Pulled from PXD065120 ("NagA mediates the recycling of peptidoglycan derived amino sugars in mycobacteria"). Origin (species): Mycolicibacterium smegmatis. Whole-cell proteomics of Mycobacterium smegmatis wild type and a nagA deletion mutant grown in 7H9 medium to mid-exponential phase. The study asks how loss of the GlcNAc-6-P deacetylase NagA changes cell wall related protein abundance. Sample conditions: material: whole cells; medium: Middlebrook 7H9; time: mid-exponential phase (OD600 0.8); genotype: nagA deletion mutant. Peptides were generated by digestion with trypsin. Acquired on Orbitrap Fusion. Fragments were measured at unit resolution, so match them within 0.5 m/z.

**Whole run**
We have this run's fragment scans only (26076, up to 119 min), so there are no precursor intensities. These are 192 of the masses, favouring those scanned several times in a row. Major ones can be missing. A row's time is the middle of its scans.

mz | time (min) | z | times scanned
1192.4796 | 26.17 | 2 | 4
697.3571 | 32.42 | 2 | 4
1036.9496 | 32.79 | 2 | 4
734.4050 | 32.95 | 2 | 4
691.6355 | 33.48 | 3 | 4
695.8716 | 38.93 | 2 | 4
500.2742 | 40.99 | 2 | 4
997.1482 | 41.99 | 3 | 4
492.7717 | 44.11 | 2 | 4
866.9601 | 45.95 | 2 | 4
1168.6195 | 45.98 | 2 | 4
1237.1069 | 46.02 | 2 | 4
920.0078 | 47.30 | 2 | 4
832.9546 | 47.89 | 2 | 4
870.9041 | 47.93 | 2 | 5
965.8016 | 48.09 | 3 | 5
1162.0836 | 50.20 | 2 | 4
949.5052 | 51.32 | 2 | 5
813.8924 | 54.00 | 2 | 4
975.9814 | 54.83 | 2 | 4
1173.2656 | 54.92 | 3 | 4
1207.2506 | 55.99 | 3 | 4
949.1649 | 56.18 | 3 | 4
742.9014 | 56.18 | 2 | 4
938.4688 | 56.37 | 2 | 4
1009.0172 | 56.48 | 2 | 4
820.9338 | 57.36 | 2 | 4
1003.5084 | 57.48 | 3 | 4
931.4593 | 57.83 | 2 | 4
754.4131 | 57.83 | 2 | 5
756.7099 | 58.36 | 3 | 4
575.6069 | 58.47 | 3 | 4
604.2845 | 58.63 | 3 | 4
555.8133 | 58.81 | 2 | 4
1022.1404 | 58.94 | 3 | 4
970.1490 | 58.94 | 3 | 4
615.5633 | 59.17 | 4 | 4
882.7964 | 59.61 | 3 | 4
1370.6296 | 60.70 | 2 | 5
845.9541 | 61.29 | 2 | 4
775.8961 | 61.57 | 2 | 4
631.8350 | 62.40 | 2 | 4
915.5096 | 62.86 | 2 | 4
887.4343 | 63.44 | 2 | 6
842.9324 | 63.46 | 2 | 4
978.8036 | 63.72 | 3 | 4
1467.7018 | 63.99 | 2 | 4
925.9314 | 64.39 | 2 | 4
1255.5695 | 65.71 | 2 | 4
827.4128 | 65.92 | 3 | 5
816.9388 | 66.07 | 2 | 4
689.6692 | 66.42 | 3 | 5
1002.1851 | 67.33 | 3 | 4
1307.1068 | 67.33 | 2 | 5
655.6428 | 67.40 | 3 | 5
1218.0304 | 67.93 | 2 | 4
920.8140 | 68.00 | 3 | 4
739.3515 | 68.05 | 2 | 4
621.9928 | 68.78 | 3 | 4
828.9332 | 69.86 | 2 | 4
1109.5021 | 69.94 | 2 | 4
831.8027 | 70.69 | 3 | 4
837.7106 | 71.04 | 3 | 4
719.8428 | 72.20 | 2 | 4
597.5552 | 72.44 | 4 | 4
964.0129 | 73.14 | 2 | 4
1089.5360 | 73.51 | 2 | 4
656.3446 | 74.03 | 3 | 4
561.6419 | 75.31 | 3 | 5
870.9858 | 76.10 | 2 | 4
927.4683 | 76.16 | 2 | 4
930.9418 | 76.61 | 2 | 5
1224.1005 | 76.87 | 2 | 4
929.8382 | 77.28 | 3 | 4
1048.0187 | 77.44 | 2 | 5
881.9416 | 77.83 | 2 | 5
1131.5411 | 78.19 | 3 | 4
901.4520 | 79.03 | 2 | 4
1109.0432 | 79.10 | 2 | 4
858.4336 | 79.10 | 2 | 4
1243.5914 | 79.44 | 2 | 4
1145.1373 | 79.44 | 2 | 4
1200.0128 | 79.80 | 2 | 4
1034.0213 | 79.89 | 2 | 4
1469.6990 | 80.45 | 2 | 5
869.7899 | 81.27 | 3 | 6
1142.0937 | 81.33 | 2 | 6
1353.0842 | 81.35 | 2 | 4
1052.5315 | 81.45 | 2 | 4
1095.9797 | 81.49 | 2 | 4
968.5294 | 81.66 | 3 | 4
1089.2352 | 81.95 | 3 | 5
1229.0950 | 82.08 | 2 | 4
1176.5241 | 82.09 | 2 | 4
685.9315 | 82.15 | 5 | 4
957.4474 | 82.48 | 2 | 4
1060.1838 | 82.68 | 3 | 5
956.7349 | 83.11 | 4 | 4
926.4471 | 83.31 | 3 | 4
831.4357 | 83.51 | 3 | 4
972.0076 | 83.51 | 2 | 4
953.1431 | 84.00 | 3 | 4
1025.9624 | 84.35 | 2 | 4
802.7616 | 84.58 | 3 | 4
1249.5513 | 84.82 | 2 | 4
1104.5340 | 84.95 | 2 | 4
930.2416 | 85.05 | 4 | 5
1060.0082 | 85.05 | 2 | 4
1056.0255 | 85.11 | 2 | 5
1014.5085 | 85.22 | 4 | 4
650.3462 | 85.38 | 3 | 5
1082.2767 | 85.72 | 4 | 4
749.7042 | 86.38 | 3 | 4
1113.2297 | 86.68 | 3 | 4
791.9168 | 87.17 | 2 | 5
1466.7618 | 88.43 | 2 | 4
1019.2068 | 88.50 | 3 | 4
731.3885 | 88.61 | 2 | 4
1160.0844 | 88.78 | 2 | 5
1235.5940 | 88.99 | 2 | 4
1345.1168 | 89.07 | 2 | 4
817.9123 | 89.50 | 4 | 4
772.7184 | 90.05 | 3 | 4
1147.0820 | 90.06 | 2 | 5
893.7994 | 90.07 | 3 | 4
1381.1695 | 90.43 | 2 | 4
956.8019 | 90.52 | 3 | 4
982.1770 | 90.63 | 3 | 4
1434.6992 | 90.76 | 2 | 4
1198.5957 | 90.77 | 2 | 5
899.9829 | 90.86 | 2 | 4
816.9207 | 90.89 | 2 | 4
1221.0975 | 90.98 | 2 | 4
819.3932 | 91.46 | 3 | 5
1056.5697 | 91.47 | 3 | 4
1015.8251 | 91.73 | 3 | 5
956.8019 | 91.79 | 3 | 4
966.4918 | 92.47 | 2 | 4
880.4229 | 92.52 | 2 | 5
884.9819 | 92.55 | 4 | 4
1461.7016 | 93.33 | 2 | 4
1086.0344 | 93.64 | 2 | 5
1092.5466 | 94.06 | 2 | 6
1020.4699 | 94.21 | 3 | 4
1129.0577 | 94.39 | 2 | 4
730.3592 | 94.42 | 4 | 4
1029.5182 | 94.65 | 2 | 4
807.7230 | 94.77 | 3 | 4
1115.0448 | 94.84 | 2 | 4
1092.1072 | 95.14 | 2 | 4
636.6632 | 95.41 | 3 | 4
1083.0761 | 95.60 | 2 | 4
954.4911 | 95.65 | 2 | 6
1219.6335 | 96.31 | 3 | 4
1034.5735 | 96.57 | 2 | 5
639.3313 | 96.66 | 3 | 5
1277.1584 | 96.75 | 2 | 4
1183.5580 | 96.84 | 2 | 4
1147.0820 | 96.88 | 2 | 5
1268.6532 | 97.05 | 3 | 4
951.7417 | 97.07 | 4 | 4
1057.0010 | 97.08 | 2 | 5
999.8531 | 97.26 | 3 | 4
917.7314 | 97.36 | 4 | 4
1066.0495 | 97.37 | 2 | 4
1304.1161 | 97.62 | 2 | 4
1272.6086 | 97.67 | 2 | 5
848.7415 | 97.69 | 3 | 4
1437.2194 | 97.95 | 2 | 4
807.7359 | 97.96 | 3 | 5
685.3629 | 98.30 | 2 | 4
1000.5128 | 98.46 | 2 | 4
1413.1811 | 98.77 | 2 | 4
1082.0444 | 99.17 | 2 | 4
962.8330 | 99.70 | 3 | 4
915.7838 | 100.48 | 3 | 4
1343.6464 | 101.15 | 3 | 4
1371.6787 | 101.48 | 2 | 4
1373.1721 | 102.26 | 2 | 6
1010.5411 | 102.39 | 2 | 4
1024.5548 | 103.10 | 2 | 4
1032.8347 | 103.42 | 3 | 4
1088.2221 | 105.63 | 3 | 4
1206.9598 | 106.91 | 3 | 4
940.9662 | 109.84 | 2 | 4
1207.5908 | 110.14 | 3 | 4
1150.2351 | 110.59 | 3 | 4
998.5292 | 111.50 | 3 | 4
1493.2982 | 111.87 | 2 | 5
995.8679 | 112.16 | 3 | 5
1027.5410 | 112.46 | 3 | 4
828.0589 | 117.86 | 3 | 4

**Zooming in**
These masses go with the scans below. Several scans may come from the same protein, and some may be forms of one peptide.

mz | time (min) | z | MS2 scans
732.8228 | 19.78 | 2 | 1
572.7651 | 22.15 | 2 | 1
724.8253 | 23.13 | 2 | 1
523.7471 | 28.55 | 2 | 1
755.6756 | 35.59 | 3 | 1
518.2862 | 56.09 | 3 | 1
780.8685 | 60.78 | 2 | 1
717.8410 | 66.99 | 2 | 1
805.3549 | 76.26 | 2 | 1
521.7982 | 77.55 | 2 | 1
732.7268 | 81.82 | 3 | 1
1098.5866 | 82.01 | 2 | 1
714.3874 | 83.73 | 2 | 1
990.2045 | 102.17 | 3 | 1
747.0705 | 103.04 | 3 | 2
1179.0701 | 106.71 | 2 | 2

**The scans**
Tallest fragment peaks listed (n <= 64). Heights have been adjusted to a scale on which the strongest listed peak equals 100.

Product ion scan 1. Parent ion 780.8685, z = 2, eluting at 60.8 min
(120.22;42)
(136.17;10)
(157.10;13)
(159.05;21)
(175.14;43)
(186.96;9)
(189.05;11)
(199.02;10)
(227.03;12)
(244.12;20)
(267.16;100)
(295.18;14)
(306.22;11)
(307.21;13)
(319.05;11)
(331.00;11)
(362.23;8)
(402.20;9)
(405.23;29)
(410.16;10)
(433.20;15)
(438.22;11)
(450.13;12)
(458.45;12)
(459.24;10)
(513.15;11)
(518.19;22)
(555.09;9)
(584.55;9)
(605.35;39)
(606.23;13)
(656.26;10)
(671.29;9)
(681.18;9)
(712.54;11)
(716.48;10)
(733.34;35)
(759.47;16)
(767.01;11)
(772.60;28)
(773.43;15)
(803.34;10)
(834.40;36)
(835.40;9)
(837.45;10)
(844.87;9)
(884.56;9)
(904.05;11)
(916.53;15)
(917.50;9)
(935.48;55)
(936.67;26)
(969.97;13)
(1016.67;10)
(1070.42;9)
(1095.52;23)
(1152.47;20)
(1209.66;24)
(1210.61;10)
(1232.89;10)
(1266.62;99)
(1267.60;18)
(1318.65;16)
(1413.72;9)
Candidate peptides: {"FFGGGC[+57.0215]TTQSIVMR": 0.99}
Marked peaks:
y1-H2O 157.10
y1 175.14
a2 267.16
b2 295.18
y2 306.22
y3 405.23
a5 438.22
y4 518.19
y5 605.35
y5 isotope 606.23
y6 733.34
y7 834.40
y7 isotope 835.40
y8 935.48
y8 isotope 936.67
y9 1095.52
y10 1152.47
y11 1209.66
y11 isotope 1210.61
y12 1266.62
y12 isotope 1267.60
y13 1413.72

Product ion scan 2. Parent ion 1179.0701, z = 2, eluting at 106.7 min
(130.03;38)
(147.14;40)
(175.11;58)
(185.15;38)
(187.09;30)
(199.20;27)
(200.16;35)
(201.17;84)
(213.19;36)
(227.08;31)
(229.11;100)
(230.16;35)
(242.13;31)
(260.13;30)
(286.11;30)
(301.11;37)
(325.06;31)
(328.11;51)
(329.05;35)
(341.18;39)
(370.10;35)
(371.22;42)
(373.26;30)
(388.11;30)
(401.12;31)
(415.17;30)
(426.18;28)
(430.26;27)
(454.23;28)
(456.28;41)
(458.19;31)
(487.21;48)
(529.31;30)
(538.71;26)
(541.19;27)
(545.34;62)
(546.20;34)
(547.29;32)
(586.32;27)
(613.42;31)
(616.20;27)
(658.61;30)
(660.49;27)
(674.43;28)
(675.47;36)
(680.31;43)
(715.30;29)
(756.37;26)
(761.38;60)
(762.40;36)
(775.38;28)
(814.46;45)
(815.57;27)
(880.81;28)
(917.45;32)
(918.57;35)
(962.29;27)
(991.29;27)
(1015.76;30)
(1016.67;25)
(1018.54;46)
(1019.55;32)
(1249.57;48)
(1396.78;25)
Candidate peptides: {"DLVSGENVFFC[+57.0215]ATGVTDGDLLK": 0.99}
Marked peaks:
y1 147.14
a2 201.17
b2 229.11
y2-H2O 242.13
y2 260.13
b3 328.11
y3 373.26
b4 415.17
b5-H2O 454.23
y5 545.34
y6 660.49
b7 715.30
y7 761.38
y7 isotope 762.40
b8 814.46
b8 isotope 815.57
y9 917.45
y19++ 1015.76
y10 1018.54
y10 isotope 1019.55
y12 1249.57
y13 1396.78

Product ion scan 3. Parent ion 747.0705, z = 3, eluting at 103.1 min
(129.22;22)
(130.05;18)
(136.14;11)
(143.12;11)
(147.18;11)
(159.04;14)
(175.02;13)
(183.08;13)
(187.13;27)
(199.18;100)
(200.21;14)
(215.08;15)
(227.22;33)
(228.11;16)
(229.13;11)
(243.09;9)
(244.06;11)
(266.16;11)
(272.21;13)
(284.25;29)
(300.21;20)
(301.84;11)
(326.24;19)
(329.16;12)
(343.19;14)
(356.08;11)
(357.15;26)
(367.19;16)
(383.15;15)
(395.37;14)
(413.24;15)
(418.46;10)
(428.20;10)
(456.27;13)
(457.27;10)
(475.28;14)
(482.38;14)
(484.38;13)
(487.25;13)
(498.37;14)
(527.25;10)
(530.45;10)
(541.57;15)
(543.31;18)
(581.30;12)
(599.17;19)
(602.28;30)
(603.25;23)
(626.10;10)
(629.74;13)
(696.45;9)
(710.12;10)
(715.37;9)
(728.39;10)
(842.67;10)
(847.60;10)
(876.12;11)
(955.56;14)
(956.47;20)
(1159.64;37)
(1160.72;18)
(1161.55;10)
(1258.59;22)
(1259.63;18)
Candidate peptides: {"LIEGLLDAGVVGFNLEDTVHK": 0.99}
Marked peaks:
y1 147.18
a2 199.18
b2 227.22
y2-H2O 266.16
y2 284.25
y5++ 300.21
b3 356.08
y3 383.15
b4 413.24
b10-H2O++ 482.38
y4 484.38
a5 498.37
y5-H2O 581.30
y5 599.17
y11++ 629.74
y6 728.39
y8 955.56
y10 1159.64
y10 isotope 1160.72
y11 1258.59
y11 isotope 1259.63

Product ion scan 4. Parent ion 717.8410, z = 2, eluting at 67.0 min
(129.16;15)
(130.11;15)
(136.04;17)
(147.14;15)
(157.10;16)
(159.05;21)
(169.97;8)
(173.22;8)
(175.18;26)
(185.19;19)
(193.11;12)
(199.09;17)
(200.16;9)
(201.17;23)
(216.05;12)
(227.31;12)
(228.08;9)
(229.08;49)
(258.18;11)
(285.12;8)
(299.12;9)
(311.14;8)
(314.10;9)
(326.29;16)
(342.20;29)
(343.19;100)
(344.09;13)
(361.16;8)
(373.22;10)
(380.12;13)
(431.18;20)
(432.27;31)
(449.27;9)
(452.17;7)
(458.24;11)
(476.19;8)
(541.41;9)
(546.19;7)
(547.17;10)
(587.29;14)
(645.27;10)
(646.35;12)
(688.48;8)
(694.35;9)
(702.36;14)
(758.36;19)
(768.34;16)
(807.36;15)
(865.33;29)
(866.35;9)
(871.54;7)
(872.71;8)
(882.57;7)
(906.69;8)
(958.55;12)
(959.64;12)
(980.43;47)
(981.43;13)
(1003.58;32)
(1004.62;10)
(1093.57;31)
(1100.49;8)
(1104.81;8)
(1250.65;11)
Candidate peptides: {"IDIIDYDEDPAR": 0.99}
Marked peaks:
immonium Y 136.04
y1-H2O 157.10
y1 175.18
a2 201.17
b2 229.08
b3 342.20
y3 343.19
y4 458.24
y9++ 547.17
y5 587.29
y6 702.36
y7 865.33
y7 isotope 866.35
y8 980.43
y8 isotope 981.43
y9 1093.57

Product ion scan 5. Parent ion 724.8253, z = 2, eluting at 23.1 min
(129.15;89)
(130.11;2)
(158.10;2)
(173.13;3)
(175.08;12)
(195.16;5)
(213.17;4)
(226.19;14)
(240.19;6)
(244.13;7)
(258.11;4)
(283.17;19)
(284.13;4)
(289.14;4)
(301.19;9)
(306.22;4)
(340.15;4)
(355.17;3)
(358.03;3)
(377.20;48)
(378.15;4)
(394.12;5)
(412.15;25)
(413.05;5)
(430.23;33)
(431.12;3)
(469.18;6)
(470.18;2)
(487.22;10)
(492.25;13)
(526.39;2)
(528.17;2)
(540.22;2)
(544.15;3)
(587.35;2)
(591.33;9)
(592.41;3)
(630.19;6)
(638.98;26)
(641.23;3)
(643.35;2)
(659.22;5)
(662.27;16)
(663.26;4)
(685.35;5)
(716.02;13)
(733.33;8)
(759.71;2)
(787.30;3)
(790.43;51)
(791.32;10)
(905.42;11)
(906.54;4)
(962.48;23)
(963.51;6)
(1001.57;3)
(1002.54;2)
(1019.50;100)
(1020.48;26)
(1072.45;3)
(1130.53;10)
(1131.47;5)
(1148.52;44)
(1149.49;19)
Candidate peptides: {"GDKEGGDGAAVDAMR": 0.99}
Marked peaks:
y1-NH3 158.10
b2 173.13
y1 175.08
b3-H2O 283.17
y2-NH3 289.14
b3 301.19
y2 306.22
y3 377.20
y3 isotope 378.15
b4-H2O 412.15
b4-H2O isotope 413.05
b4 430.23
b4 isotope 431.12
b5-H2O 469.18
b5 487.22
y4 492.25
b6-H2O 526.39
b6 544.15
y5 591.33
y5 isotope 592.41
y13++ 638.98
b7-H2O 641.23
b7 659.22
y6 662.27
y6 isotope 663.26
p-H2O++ 716.02
y7 733.33
b9 787.30
y8 790.43
y8 isotope 791.32
y9 905.42
y9 isotope 906.54
y10 962.48
y10 isotope 963.51
y11-H2O 1001.57
y11 1019.50
y11 isotope 1020.48
b12 1072.45
y12-H2O 1130.53
y12 1148.52
y12 isotope 1149.49

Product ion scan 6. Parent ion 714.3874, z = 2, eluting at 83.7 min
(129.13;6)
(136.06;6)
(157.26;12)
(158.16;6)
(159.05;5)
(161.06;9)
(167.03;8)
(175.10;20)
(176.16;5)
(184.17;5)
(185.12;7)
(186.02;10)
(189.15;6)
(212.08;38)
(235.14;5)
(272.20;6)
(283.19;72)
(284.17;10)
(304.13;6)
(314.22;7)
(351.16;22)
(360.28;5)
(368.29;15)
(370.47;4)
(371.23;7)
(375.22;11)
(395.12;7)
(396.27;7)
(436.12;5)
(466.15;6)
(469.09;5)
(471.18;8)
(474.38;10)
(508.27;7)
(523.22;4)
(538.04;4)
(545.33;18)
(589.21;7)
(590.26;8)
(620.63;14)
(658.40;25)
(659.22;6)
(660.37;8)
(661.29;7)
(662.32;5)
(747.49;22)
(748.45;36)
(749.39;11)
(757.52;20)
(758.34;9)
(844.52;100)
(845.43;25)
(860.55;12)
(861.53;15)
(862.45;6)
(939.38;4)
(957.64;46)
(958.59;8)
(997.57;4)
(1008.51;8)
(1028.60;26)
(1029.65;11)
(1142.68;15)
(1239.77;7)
Candidate peptides: {"GMPNAISVLAVAER": 0.99}
Marked peaks:
a2 161.06
y1 175.10
b2 189.15
y2 304.13
y3 375.22
b5 471.18
y4 474.38
y5 545.33
y12++ 620.63
y6 658.40
y6 isotope 659.22
y7 757.52
y7 isotope 758.34
y8 844.52
y8 isotope 845.43
y9 957.64
y9 isotope 958.59
y10 1028.60
y10 isotope 1029.65
y11 1142.68
y12 1239.77

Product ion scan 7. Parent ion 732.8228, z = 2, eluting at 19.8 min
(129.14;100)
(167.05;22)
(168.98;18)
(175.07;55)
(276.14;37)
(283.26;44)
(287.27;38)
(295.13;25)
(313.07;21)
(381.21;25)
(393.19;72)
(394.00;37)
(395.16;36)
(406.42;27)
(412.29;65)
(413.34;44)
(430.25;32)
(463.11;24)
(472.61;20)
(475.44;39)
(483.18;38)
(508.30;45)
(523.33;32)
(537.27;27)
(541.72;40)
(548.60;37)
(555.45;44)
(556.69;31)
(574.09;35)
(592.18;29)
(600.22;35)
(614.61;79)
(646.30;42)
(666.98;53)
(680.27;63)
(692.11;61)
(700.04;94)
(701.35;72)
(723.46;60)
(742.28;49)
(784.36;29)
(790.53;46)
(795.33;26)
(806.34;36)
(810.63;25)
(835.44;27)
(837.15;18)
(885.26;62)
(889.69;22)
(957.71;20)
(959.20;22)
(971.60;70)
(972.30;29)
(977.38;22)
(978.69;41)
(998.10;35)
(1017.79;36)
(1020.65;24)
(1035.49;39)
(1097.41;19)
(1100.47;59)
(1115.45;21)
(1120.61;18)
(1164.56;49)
Against scan 5, this peptide measures about 16.00 Da heavier. The peaks in common include that scan's b4 and y1. Moved by the same mass: that scan's y3 to 393.19, y4 to 508.30, y8 to 806.34, y11 to 1035.49, y12 to 1164.56.
Candidate peptides: {"GDKEGGDGAAVDAM[+15.9949]R": 0.99}
Marked peaks:
y1 175.07
y3 393.19
b4 430.25
y4 508.30
y8 806.34
y11 1035.49
y12 1164.56

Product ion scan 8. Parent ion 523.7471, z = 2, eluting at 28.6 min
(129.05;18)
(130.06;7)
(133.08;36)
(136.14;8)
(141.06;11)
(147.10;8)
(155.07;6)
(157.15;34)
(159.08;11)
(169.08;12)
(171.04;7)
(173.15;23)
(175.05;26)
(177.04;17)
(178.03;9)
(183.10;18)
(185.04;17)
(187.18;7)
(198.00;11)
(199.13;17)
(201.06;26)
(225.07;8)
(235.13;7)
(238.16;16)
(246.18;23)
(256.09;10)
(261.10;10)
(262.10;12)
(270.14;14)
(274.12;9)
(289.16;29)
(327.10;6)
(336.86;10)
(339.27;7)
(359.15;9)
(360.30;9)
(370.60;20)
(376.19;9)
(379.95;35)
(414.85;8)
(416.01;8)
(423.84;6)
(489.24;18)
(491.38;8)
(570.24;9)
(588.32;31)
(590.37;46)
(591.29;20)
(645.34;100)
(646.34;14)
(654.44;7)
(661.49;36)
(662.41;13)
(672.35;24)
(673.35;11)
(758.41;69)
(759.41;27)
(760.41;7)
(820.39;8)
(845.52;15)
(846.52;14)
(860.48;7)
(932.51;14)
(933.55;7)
Candidate peptides: {"GAC[+57.0215]IGPMGQR": 0.99}
Marked peaks:
b2 129.05
y1-H2O 157.15
y1 175.05
a3 261.10
b3 289.16
y7++ 379.95
y4 491.38
y5 588.32
y6 645.34
y6 isotope 646.34
y7 758.41
y7 isotope 759.41

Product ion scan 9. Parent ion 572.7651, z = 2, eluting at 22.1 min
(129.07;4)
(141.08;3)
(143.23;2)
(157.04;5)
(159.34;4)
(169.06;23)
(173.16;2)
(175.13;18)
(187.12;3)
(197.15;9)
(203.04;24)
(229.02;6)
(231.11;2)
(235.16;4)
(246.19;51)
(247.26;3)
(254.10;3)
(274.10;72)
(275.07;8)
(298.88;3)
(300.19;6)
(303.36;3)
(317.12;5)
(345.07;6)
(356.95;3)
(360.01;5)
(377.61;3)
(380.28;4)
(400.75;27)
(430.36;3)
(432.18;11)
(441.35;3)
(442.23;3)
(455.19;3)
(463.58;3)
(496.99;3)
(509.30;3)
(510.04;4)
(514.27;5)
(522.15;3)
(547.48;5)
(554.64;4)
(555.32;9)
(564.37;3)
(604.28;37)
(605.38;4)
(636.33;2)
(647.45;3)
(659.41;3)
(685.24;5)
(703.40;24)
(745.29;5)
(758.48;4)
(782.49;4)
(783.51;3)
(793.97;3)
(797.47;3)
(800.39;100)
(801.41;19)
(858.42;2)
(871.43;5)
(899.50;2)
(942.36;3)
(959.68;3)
Candidate peptides: {"SDAAPVGDADAR": 0.99}
Marked peaks:
y1 175.13
b2 203.04
y2 246.19
b3 274.10
a4 317.12
b4 345.07
y8++ 400.75
y4 432.18
b5 442.23
y6 604.28
y6 isotope 605.38
y7 703.40
y8 800.39
y8 isotope 801.41
b10 899.50

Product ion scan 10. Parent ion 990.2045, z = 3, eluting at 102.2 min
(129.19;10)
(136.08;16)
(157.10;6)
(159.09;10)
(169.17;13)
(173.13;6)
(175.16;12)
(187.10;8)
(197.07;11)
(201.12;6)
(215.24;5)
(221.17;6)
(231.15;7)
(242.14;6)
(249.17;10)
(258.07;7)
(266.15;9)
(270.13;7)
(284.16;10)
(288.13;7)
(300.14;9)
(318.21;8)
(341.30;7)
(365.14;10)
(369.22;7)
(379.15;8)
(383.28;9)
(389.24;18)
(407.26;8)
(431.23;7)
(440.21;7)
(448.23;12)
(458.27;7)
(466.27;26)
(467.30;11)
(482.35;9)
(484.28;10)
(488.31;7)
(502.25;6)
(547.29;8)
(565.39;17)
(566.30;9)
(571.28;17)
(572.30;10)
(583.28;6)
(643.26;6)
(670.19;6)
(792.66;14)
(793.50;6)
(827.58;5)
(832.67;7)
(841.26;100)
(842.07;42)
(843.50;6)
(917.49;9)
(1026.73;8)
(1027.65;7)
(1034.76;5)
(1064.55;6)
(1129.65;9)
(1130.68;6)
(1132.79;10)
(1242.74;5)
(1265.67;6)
Candidate peptides: {"FTSAVSLPVSVTVPPEDTDKAALAALGVGR": 0.90}
Marked peaks:
y1-H2O 157.10
y1 175.16
y2-NH3 215.24
a2 221.17
b2-H2O 231.15
b2 249.17
b3-H2O 318.21
b4-H2O 389.24
b4 407.26
y5-NH3 484.28
b5-H2O 488.31
a6 565.39
y12++ 571.28
y7 643.26
y16++ 792.66
y9 827.58
y17++ 841.26
y11 1026.73
y13 1242.74

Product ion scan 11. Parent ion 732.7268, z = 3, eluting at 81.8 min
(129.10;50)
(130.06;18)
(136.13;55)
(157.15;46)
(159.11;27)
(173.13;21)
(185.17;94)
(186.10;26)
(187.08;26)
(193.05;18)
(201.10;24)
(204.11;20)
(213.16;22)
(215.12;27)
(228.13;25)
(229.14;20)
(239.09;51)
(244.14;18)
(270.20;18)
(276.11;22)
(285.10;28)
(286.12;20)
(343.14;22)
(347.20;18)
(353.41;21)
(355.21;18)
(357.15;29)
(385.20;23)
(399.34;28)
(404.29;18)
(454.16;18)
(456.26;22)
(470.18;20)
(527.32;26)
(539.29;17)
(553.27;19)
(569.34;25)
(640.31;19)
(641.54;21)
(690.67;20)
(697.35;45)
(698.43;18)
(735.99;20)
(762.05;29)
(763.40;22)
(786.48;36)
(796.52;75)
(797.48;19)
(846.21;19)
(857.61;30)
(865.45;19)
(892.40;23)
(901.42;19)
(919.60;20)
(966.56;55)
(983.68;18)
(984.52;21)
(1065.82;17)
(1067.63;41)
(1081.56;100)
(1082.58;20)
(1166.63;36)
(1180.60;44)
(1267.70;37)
Candidate peptides: {"LAVDAGFAALTVGSHPVADSIGK": 0.99}
Marked peaks:
y1-H2O 129.10
a2 157.15
y3++ 159.11
b2 185.17
y2 204.11
b4 399.34
y4 404.29
b5 470.18
b6 527.32
y16++ 762.05
y8 786.48
y11 1067.63
y12 1166.63
y13 1267.70

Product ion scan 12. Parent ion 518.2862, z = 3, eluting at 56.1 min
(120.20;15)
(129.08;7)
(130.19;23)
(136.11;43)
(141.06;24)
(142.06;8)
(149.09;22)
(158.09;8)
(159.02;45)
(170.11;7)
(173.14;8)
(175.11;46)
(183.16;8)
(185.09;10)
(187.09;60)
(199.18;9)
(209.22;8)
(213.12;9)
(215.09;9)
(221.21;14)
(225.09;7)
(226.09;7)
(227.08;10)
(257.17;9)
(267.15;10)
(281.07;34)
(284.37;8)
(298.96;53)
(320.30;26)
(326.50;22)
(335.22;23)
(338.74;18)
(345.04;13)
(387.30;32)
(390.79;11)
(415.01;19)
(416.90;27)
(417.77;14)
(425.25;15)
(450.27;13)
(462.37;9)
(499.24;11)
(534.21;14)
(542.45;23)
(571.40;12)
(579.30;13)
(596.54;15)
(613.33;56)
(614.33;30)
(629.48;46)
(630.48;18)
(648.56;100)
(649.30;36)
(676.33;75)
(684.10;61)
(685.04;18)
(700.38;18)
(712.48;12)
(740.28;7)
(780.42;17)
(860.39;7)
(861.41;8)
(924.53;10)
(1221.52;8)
Candidate peptides: {"GEAPDRNLALELVR": 0.99}
Marked peaks:
y1-NH3 158.09
a2 159.02
b2-NH3 170.11
y1 175.11
b2 187.09
y2-NH3 257.17
y3 387.30
y9++ 542.45
y5 629.48
y5 isotope 630.48
y11++ 648.56
y12++ 684.10
y6 700.38
b7 740.28
b9 924.53

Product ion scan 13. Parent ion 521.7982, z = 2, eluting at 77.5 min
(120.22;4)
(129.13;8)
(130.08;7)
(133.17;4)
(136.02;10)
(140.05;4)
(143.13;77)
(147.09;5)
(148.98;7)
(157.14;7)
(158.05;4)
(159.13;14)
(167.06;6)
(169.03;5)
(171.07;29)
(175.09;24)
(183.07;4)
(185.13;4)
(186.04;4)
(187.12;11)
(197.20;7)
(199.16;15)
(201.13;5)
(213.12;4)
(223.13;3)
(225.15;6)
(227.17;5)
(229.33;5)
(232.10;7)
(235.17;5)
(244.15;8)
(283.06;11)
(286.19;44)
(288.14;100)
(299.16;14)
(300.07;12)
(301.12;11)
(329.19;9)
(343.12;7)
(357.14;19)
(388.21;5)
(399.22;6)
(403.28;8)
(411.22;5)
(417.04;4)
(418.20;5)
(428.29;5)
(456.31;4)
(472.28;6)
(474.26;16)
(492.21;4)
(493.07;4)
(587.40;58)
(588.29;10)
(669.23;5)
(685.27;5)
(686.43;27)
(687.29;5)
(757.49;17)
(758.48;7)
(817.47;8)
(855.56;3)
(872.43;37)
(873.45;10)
Candidate peptides: {"AGDLVILEGR": 0.99}
Marked peaks:
b2 129.13
y1-H2O 157.14
y1 175.09
y2 232.10
b3 244.15
a4 329.19
b4 357.14
a5 428.29
y4 474.26
y5 587.40
y5 isotope 588.29
y6 686.43
y6 isotope 687.29

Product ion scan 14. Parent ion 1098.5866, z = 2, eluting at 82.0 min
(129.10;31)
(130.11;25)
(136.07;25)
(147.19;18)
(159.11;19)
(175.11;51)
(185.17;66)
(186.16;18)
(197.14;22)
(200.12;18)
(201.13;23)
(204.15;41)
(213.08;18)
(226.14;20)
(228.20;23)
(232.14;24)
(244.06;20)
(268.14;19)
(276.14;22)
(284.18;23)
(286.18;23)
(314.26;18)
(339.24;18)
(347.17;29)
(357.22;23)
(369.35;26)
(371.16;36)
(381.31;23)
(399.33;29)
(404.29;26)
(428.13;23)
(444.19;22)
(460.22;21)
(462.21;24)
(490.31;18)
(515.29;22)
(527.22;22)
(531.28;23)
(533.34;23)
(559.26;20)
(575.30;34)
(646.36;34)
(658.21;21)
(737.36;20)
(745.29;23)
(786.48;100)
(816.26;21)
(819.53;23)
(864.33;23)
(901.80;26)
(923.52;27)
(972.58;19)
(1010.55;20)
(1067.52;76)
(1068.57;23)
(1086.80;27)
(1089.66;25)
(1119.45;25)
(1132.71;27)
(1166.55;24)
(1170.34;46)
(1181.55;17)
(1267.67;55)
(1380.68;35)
The same neutral mass as scan 11, in a different charge state and at about the same time. Recurring here: that scan's b4, b6, y2, y4, y8, y11, y12 and y13.
Candidate peptides: {"LAVDAGFAALTVGSHPVADSIGK": 0.99}
Marked peaks:
y1-H2O 129.10
y1 147.19
b2 185.17
y2 204.15
b3 284.18
a4 371.16
b4-H2O 381.31
b4 399.33
y4 404.29
b6 527.22
a7 646.36
b8 745.29
y8 786.48
y9 923.52
y10 1010.55
y11 1067.52
y11 isotope 1068.57
p-H2O++ 1089.66
y12 1166.55
y13 1267.67
y14 1380.68

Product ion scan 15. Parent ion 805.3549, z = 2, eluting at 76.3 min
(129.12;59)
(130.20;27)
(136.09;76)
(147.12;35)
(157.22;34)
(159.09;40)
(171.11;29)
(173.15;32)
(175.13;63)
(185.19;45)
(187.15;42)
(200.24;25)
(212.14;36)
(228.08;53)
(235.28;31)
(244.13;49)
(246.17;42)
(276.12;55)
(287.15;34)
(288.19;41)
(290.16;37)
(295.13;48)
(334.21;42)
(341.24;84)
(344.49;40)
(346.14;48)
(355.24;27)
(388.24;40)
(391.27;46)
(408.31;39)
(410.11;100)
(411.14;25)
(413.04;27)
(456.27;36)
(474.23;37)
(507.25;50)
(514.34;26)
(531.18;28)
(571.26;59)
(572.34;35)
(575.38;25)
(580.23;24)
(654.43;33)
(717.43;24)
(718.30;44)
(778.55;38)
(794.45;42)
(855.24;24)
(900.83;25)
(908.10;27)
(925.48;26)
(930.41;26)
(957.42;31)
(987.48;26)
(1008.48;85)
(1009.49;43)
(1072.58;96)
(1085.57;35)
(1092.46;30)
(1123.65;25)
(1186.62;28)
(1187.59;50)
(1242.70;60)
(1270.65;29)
Candidate peptides: {"GAM[+15.9949]FDPSAVFYM[+15.9949]NK": 0.99}
Marked peaks:
b2 129.12
immonium Y 136.09
y1 147.12
b3 276.12
y3 408.31
y4 571.26
y5 718.30
y9 1072.58
y10 1187.59

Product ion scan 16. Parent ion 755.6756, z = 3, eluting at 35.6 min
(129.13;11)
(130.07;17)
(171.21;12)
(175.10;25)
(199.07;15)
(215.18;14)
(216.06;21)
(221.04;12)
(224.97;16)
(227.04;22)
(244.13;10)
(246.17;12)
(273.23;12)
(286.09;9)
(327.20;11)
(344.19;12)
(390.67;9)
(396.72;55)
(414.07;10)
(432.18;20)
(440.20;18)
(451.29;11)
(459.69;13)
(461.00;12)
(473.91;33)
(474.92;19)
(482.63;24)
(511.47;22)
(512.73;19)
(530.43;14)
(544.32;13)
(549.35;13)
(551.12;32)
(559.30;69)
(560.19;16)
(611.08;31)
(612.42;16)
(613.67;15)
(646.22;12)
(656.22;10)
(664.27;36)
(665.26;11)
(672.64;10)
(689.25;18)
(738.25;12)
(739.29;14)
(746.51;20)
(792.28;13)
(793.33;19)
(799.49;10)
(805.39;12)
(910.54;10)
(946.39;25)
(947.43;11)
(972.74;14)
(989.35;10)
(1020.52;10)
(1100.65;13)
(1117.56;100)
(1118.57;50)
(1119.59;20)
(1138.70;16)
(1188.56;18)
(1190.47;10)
Candidate peptides: {"C[+57.0215]M[+15.9949]GGEIQATLAPTDDEERQK": 0.90}
Marked peaks:
y1-H2O 129.13
y1-NH3 130.07
b7++ or y10+++ 396.72
b10-H2O++ 530.43
b5 551.12
y9++ 559.30
b6-H2O 646.22
b6 664.27
b6 isotope 665.26
y5 689.25
b7 792.28
b9-H2O 946.39
b9-H2O isotope 947.43
y8 1020.52
y9 1117.56
y9 isotope 1118.57
y10 1188.56

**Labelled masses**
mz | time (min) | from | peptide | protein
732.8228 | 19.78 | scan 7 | GDKEGGDGAAVDAM[+15.9949]R | glpX
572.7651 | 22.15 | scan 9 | SDAAPVGDADAR | nusA
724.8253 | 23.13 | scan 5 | GDKEGGDGAAVDAMR | glpX
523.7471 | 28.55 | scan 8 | GAC[+57.0215]IGPMGQR | nusA
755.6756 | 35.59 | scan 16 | C[+57.0215]M[+15.9949]GGEIQATLAPTDDEERQK | glpX
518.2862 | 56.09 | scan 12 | GEAPDRNLALELVR | glpX
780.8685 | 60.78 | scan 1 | FFGGGC[+57.0215]TTQSIVMR | glpX
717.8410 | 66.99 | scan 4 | IDIIDYDEDPAR | nusA
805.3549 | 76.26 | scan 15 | GAM[+15.9949]FDPSAVFYM[+15.9949]NK | glpX
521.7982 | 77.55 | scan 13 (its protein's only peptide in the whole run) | AGDLVILEGR | LppM (I7GBN7) (rests on one peptide)
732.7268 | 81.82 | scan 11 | LAVDAGFAALTVGSHPVADSIGK | Transferase (A0QPJ7)
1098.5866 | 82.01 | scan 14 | LAVDAGFAALTVGSHPVADSIGK | Transferase (A0QPJ7)
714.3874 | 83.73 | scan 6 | GMPNAISVLAVAER | glpX
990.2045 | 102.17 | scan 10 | FTSAVSLPVSVTVPPEDTDKAALAALGVGR | Transferase (A0QPJ7)
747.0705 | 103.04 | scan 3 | LIEGLLDAGVVGFNLEDTVHK | Transferase (A0QPJ7)
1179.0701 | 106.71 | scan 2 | DLVSGENVFFC[+57.0215]ATGVTDGDLLK | glpX

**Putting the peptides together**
- Scans 1, 2, 5, 6, 7, 12, 15 and 16: 7 peptides of Fructose-1,6-bisphosphatase (glpX, I7FJN7). These scans cover residues 25-38, 54-68, 123-150, 251-270, 286-307 and 311-324 of its 361 residues.
- Scans 3, 10, 11 and 14: 3 peptides of Transferase (MSMEG_0422, A0QPJ7). These scans cover residues 39-61, 102-122 and 203-232 of its 255 residues.
- Scans 4, 8 and 9: 3 peptides of Transcription termination/antitermination protein NusA (nusA, I7G703). These scans cover residues 233-242, 255-266 and 325-336 of its 343 residues.